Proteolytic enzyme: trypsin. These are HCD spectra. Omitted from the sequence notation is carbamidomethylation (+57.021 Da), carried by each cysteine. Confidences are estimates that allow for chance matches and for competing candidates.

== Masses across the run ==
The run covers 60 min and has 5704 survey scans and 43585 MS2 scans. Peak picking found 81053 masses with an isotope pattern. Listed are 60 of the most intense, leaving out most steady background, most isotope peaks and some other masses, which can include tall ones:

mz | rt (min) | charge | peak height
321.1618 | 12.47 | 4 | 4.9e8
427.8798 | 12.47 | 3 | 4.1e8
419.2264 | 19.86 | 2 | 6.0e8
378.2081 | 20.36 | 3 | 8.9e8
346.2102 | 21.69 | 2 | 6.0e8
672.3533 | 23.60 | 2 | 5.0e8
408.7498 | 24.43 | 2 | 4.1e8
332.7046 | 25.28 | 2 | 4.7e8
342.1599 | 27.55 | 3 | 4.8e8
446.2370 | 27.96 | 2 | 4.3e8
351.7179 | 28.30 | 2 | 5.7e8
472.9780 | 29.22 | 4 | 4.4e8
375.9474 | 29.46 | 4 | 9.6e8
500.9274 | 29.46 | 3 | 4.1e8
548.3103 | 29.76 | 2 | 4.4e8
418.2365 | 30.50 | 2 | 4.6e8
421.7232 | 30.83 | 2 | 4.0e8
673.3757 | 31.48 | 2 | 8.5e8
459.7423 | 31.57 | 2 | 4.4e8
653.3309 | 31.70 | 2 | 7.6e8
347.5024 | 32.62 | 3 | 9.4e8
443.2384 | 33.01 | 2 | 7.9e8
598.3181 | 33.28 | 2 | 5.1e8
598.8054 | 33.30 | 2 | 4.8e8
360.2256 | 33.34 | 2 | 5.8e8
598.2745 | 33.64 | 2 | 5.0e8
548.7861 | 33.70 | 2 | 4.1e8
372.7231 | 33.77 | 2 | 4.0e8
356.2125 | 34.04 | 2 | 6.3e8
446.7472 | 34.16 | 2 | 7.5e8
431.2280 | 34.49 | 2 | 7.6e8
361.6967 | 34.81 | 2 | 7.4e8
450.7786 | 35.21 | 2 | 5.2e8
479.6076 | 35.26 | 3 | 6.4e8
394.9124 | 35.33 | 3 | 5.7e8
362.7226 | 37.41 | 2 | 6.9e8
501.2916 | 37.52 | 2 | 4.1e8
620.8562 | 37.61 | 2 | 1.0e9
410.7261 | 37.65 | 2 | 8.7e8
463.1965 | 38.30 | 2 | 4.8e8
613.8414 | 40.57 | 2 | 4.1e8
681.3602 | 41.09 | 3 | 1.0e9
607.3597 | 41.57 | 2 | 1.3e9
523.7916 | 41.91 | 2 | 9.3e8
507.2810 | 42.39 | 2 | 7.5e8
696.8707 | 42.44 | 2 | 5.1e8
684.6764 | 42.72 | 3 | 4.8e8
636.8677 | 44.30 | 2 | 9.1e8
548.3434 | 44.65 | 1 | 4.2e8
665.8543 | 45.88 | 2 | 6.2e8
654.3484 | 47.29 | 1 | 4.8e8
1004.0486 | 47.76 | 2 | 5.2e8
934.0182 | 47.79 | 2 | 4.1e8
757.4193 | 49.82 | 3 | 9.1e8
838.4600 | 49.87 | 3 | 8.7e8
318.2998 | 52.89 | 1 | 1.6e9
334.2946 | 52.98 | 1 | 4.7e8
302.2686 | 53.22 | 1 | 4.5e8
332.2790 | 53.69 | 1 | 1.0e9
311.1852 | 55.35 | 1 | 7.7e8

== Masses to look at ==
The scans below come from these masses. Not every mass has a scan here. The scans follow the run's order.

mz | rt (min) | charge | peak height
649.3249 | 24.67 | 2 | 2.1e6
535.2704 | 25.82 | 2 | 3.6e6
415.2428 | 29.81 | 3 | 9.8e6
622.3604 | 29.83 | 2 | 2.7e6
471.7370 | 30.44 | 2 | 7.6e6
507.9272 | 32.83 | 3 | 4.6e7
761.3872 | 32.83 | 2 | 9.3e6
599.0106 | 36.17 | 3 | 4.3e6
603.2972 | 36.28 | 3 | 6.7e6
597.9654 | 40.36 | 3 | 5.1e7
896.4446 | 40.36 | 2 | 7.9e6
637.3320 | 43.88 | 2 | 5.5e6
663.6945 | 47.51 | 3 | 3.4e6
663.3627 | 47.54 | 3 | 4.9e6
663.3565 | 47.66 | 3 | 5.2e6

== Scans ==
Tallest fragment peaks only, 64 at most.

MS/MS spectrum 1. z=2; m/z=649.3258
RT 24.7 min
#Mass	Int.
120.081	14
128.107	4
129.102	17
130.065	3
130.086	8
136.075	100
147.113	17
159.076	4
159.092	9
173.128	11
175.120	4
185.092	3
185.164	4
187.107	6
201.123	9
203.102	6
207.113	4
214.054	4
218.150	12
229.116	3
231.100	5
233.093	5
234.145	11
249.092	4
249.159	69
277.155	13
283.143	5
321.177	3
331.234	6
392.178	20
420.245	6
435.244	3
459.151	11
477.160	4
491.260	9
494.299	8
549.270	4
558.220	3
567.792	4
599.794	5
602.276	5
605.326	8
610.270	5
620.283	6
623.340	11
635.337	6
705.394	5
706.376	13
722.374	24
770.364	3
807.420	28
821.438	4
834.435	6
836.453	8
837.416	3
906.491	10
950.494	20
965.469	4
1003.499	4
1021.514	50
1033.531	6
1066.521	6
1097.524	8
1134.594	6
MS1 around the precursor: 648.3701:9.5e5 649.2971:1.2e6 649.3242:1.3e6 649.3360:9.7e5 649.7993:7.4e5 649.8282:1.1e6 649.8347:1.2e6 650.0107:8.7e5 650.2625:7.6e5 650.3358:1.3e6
Identified fragments: y1-H2O = 129.102, y1-NH3 = 130.086, Imm-Y = 136.075, y1 = 147.113, a2 = 173.128, b2 = 201.123, y2 = 218.150, y3 = 331.234, y4 = 494.299, y9 2+ = 549.270, y10-CH4SO 2+ = 567.792, y10 2+ = 599.794, y5-H2O = 605.326, y5 = 623.340, y7 = 836.453, y8 = 950.494, y9-CH4SO = 1033.531, y9 = 1097.524
Peptide matches:
- VTM(+15.99)NNVEYLAK - confident, 99%

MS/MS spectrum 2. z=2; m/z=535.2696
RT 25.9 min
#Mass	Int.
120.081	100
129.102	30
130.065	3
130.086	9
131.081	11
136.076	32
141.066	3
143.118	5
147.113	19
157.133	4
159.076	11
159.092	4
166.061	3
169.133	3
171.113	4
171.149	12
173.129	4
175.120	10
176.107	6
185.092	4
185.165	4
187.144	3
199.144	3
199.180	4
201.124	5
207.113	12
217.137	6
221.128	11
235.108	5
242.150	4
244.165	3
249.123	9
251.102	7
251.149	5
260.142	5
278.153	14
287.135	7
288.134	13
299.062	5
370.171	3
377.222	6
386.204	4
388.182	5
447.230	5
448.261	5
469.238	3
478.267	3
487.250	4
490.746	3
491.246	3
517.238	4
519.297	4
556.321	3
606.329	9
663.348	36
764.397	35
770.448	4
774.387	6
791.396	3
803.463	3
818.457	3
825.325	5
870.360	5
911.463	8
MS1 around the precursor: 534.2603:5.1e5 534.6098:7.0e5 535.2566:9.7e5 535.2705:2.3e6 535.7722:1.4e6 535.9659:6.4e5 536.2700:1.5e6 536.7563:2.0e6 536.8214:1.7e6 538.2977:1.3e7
Identified fragments: Imm-F = 120.081, y1-H2O = 129.102, y1-NH3 = 130.086, a2 = 131.081, b2-H2O = 141.066, internal AV-CO = 143.118, y1 = 147.113, b2 = 159.076, internal AV = 171.113, internal FT-CO = 221.128, internal AAV = 242.150, internal FT = 249.123, y2-H2O = 260.142, y2 = 278.153, internal GSAA = 287.135, b3-H2O = 288.134, y3 = 377.222, y9-H2O 2+ = 447.230, y4 = 448.261, y5 = 519.297, y6 = 606.329, y7 = 663.348, y8 = 764.397, y9 = 911.463
Peptide matches:
- SAFTGSAAVMK - tentative, 60%
- ASFTGSAAVMK - doubtful, 30%
The evidence is split between these peptides.

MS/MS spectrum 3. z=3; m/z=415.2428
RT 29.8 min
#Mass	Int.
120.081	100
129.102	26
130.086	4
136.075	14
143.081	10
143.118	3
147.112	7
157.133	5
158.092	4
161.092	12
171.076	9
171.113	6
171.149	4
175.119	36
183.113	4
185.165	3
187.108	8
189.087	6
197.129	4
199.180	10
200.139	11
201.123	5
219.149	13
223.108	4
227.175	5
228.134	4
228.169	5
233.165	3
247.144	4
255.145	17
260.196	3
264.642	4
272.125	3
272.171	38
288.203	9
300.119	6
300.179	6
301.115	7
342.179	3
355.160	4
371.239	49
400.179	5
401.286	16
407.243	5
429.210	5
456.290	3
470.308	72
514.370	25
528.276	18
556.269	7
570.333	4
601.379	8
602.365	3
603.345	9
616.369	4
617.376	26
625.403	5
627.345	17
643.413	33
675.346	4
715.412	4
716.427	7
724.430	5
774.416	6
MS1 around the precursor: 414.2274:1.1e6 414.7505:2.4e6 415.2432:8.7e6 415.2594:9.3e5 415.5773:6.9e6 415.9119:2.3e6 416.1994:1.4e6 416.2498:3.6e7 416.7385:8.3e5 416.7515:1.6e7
Identified fragments: Imm-F = 120.081, y1-NH3 = 158.092, y1 = 175.119, internal VP = 197.129, internal VF-CO = 219.149, b2 = 228.169, internal VF = 247.144, y2-NH3 = 255.145, b5 2+ = 264.642, internal GDV = 272.125, y2 = 272.171, internal QGD = 301.115, y3 = 371.239, internal QGDV = 400.179, internal KQGD = 429.210, y4 = 470.308, b5 = 528.276, y5 = 617.376, b6 = 627.345, b7 = 774.416
Peptide matches:
- VKQGDVFVVPR - confident, 99%

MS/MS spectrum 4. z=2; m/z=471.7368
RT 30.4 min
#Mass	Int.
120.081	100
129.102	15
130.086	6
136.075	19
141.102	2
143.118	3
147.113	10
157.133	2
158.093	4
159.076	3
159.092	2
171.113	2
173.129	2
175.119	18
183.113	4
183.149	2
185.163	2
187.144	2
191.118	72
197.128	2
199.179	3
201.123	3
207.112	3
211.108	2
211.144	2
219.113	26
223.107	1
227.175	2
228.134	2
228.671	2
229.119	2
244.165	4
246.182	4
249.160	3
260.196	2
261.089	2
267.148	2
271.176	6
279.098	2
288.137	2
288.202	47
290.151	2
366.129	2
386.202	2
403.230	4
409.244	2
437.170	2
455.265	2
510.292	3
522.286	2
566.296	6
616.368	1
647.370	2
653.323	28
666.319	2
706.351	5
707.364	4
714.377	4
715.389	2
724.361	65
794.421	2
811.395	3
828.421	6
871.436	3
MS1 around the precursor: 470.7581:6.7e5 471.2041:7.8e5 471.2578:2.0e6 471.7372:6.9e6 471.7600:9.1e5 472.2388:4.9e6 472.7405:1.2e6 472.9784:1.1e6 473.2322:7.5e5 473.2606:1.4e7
Identified fragments: Imm-F = 120.081, Imm-Y = 136.075, y1-NH3 = 158.093, internal AS = 159.076, y1 = 175.119, a2 = 191.118, internal DL-CO = 201.123, b2 = 219.113, internal DL = 229.119, y2-NH3 = 271.176, internal YD = 279.098, y2 = 288.202, b3 = 290.151, internal SYD = 366.129, y3-NH3 = 386.202, y3 = 403.230, y4 = 566.296, y5 = 653.323, y6-H2O = 706.351, y6 = 724.361, y7 = 871.436
Peptide matches:
- AFASYDLR - confident, 98%

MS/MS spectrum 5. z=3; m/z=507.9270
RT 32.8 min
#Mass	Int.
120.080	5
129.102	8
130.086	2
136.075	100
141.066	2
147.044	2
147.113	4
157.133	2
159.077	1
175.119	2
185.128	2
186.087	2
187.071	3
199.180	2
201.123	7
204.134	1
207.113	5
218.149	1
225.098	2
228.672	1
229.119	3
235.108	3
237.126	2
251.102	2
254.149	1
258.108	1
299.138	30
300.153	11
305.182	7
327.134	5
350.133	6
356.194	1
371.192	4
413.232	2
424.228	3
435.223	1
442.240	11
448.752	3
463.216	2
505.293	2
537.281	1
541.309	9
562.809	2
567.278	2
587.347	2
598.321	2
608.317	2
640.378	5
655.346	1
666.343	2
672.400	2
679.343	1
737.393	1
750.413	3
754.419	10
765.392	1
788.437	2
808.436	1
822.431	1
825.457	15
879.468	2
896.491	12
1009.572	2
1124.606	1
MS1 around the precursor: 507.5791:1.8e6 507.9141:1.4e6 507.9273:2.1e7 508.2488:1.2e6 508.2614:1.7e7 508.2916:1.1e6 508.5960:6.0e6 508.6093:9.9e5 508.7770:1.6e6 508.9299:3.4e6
Identified fragments: y1-H2O = 129.102, y1-NH3 = 130.086, Imm-Y = 136.075, internal SA-H2O = 141.066, y1 = 147.113, internal LA-CO = 157.133, internal SA = 159.077, internal LA = 185.128, internal AN = 186.087, internal AD = 187.071, y2-NH3 = 201.123, internal YA-CO = 207.113, y2 = 218.149, internal HS = 225.098, internal DL = 229.119, internal YA = 235.108, a2 = 299.138, internal ADL = 300.153, y3 = 305.182, b2 = 327.134, internal YAD = 350.133, internal AANV = 356.194, internal ADLA = 371.192, y8 2+ = 413.232, y4-H2O = 424.228, y4 = 442.240, y9 2+ = 448.752, internal YADL = 463.216, y10 2+ = 505.293, y5 = 541.309, y11 2+ = 562.809, y12 2+ = 598.321, y6 = 640.378, y7-NH3 = 737.393, y7 = 754.419, y8-NH3 = 808.436, y8 = 825.457, y9-NH3 = 879.468, y9 = 896.491, y10 = 1009.572, y11 = 1124.606
Peptide matches:
- YYADLAANVVHSAK - confident, 99%

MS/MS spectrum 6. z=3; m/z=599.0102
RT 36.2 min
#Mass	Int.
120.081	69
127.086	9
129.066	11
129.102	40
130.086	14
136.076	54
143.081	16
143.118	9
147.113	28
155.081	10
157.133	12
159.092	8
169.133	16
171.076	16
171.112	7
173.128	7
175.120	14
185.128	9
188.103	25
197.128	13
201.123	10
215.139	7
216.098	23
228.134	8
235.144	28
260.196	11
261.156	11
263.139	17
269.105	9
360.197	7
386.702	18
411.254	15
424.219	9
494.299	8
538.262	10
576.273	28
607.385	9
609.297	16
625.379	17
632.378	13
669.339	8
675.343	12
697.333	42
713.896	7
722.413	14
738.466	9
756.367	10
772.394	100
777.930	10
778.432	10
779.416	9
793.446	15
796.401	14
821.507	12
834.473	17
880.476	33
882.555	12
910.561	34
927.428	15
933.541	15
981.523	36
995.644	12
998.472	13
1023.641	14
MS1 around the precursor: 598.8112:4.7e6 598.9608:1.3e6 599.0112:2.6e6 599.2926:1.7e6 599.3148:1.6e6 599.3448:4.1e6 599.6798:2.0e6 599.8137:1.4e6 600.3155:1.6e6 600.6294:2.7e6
Identified fragments: b2-NH3 2+ = 120.081, y1 = 175.120, b4 2+ = 235.144, y4 = 360.197, y8 2+ = 386.702, b8-H2O 2+ = 411.254, y6 = 576.273, b6 = 625.379, y7 = 675.343, b7 = 738.466, y8 = 772.394, b8-H2O = 821.507, a9 = 882.555, b9 = 910.561, a10 = 995.644, b10 = 1023.641
Peptide matches:
- VRVNGVLTALPVSEAGGR - confident, 99%

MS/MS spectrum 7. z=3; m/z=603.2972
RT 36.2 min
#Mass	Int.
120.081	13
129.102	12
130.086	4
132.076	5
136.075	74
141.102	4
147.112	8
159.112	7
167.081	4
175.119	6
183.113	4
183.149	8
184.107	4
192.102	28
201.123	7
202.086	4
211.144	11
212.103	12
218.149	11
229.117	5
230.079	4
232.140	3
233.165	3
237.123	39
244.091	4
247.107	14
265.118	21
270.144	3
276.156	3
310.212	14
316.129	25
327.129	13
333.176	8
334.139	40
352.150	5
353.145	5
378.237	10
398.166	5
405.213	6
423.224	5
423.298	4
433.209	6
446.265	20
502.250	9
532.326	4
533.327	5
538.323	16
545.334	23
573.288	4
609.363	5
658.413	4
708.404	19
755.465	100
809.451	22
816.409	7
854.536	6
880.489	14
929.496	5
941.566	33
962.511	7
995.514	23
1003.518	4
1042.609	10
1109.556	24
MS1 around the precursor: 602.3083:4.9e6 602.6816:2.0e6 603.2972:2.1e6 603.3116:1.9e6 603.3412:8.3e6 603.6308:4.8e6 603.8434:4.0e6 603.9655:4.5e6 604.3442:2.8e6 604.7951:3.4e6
Identified fragments: Imm-F = 120.081, y1-H2O = 129.102, y1-NH3 = 130.086, y1 = 147.112, a2 = 201.123, b2 = 229.117, y2 = 276.156, y4 = 502.250, y5 = 573.288, y7 = 816.409, y8 = 929.496
Peptide matches:
- LDQFM(+15.99)DLIDKAPEEK - fairly confident, 90%

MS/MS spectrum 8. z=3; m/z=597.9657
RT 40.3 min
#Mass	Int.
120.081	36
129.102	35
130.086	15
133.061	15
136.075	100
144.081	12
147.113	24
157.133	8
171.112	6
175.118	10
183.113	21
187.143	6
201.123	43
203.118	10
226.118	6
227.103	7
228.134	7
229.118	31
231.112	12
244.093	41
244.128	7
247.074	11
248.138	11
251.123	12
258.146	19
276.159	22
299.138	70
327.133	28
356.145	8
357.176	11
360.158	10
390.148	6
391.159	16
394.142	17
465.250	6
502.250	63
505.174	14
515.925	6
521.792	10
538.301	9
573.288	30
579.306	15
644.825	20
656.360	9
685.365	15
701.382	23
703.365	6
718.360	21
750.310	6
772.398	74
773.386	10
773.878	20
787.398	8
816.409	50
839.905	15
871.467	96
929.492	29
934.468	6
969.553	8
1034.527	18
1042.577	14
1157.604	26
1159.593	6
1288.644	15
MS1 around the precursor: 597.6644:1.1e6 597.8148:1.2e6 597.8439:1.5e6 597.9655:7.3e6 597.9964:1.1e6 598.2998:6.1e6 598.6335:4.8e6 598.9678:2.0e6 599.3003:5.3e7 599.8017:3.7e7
Compared with scan 7, the neutral mass is about 15.99 Da lighter. Shared peaks include that scan's b2, y1, y2, y4, y5, y7 and y8.
Identified fragments: Imm-F = 120.081, y1-H2O = 129.102, y1-NH3 = 130.086, y1 = 147.113, a2 = 201.123, internal PE = 227.103, b2 = 229.118, internal DQ = 244.093, internal DK = 244.128, internal MD = 247.074, y2-H2O = 258.146, y2 = 276.159, internal PEE = 356.145, b3 = 357.176, internal MDL = 360.158, internal DQF = 391.159, internal FMD = 394.142, y8 2+ = 465.250, y4 = 502.250, y9 2+ = 521.792, y5 = 573.288, y10 2+ = 579.306, y11 2+ = 644.825, y6 = 701.382, y12 2+ = 718.360, b6 = 750.310, y13-H2O 2+ = 773.386, y13-NH3 2+ = 773.878, y7 = 816.409, y14 2+ = 839.905, y8 = 929.492, y9 = 1042.577, y10 = 1157.604, y11 = 1288.644
Peptide matches:
- LDQFMDLIDKAPEEK - confident, 99%

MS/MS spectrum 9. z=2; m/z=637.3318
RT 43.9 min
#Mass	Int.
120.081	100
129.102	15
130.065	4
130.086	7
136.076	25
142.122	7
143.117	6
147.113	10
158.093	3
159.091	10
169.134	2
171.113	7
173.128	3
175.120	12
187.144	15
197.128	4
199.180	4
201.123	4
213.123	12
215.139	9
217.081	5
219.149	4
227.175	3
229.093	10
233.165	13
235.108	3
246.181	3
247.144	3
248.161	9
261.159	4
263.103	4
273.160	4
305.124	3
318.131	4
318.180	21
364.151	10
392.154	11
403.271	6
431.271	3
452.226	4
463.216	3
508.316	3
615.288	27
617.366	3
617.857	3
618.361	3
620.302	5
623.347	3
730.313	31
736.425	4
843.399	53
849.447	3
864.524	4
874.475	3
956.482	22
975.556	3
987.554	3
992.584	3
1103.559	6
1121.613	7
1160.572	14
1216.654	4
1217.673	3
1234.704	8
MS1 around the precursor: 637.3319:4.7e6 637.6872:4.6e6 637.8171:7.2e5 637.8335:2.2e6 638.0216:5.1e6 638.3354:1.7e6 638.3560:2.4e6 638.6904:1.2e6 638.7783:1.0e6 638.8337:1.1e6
Identified fragments: Imm-F = 120.081, Imm-Y = 136.076, a2 = 143.117, y1-NH3 = 158.093, b2 = 171.113, y1 = 175.120, internal IL-CO = 199.180, internal IL = 227.175, internal FI-CO = 233.165, internal FI = 261.159, b3 = 318.180, a4 = 403.271, b4 = 431.271, y3 = 452.226, y4 = 615.288, y5 = 730.313, y6 = 843.399, y7 = 956.482, y8 = 1103.559, y9 = 1160.572
Peptide matches:
- LGFILDYYNR - confident, 99%
Probably co-isolated: ITTDFVLEQKLDFITK, 3+, precursor 637.69. Ions: y1 = 147.113, b2 = 215.139, y2 = 248.161, y4 = 508.316, y6 = 736.425, y7 = 864.524, y8 = 992.584, y9 = 1121.613, y10 = 1234.704

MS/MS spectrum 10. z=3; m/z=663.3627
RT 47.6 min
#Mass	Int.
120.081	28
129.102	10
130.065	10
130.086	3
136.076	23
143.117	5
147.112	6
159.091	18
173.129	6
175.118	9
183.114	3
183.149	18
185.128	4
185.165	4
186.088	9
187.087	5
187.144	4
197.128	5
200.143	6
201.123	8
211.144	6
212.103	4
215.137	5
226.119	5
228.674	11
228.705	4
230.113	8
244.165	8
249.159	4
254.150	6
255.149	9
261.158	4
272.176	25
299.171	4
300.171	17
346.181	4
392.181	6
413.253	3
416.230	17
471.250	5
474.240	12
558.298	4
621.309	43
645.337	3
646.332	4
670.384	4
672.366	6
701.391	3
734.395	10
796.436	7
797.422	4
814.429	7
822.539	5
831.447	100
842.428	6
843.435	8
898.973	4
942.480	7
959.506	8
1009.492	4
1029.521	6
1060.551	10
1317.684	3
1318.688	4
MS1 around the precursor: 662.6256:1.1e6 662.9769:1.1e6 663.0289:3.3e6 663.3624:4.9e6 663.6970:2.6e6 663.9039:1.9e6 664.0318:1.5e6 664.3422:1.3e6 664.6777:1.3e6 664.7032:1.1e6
Identified fragments: Imm-F = 120.081, Imm-W = 159.091, internal LS-CO = 173.129, y1 = 175.118, internal LS-H2O = 183.114, internal PI-CO = 183.149, internal LT-CO = 187.144, internal LT-H2O = 197.128, internal LS = 201.123, internal PI = 211.144, internal TQ-H2O = 212.103, internal LT = 215.137, internal QP = 226.119, internal TQ = 230.113, internal IF = 261.158, a2 = 272.176, b2 = 300.171, y3 = 346.181, b3 = 413.253, y7 2+ = 416.230, y4 = 474.240, y5 = 621.309, b6 = 670.384, y6 = 734.395, b8-H2O = 796.436, y7-NH3 = 814.429, y7 = 831.447, y8-NH3 = 942.480, y8 = 959.506, y9 = 1060.551, y12 = 1317.684, y12 iso1 = 1318.688
Peptide matches:
- WLLSAVGSLTQPIFQNGR selected as M+1 - confident, 99%

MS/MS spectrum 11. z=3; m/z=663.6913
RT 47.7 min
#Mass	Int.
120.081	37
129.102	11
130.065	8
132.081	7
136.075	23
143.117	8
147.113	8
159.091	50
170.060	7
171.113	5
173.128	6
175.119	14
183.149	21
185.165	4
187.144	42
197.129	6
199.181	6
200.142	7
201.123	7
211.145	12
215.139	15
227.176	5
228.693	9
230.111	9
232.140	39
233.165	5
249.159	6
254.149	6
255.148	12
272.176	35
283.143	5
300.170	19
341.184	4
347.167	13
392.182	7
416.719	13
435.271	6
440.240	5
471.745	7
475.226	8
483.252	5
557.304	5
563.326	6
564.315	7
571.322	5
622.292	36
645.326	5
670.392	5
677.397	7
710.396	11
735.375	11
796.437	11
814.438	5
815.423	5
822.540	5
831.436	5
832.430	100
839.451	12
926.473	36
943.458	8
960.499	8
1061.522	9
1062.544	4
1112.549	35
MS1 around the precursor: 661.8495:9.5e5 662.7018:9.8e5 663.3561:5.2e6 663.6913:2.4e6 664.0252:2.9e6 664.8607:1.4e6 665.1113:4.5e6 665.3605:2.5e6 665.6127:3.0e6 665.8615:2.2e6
Identified fragments: Imm-F = 120.081, internal AV-CO = 143.117, Imm-W = 159.091, internal AV = 171.113, internal LS-CO = 173.128, y1 = 175.119, internal PI-CO = 183.149, internal LT-CO = 187.144, internal LT-H2O = 197.129, internal LL-CO = 199.181, internal LS = 201.123, internal PI = 211.145, internal LT = 215.139, internal LL = 227.176, internal TQ = 230.111, y2 = 232.140, a2 = 272.176, b2 = 300.170, y3 = 347.167, y7 2+ = 416.719, y4 = 475.226, b5 = 571.322, y5 = 622.292, b6 = 670.392, y6 = 735.375, b8-H2O = 796.437, b8 = 814.438, y7 = 832.430, y8-NH3 = 943.458
Peptide matches:
- WLLSAVGSLTQPIFQN(+0.98)GR selected as M+1 - tentative, 60%
- something else - tentative, 40%

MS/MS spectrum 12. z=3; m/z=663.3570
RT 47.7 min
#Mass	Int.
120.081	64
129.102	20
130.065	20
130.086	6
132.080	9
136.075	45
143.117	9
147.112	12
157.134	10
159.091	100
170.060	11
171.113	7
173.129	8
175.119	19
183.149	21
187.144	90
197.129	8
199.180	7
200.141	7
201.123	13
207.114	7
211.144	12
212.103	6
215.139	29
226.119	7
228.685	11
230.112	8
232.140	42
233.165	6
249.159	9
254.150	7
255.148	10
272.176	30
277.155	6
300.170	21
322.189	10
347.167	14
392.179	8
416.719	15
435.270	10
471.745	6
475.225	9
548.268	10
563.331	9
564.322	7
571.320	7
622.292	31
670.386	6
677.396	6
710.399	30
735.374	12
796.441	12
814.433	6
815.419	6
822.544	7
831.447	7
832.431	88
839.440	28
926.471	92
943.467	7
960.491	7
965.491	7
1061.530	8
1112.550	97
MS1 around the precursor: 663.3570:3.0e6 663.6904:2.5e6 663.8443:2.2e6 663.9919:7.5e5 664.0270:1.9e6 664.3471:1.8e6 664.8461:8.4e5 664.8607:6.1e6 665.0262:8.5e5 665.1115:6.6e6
Identified fragments: Imm-F = 120.081, internal AV-CO = 143.117, Imm-W = 159.091, internal AV = 171.113, internal LS-CO = 173.129, y1 = 175.119, internal PI-CO = 183.149, internal LT-CO = 187.144, internal LT-H2O = 197.129, internal LS = 201.123, internal PI = 211.144, internal TQ-H2O = 212.103, internal LT = 215.139, internal QP = 226.119, internal TQ = 230.112, y2 = 232.140, a2 = 272.176, b2 = 300.170, y3 = 347.167, y7 2+ = 416.719, y4 = 475.225, b5 = 571.320, y5 = 622.292, b6 = 670.386, y6 = 735.374, b8-H2O = 796.441, b8 = 814.433, y7 = 832.431, y8-NH3 = 943.467, y8 = 960.491, y9 = 1061.530
Peptide matches:
- WLLSAVGSLTQPIFQN(+0.98)GR - confident, 99%

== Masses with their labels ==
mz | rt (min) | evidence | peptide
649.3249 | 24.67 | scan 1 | VTM(+15.99)NNVEYLAK
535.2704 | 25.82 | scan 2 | SAFTGSAAVMK (uncertain)
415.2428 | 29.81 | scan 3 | VKQGDVFVVPR
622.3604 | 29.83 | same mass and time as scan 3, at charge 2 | VKQGDVFVVPR
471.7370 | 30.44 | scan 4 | AFASYDLR
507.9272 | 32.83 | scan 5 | YYADLAANVVHSAK
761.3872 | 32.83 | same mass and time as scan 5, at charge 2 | YYADLAANVVHSAK
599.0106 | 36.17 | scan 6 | VRVNGVLTALPVSEAGGR
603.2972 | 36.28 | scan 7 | LDQFM(+15.99)DLIDKAPEEK
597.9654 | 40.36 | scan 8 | LDQFMDLIDKAPEEK
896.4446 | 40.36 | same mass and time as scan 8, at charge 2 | LDQFMDLIDKAPEEK
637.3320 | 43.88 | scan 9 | LGFILDYYNR
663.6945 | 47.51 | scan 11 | WLLSAVGSLTQPIFQN(+0.98)GR selected as M+1 (uncertain)
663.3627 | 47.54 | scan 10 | WLLSAVGSLTQPIFQNGR selected as M+1
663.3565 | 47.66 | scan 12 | WLLSAVGSLTQPIFQN(+0.98)GR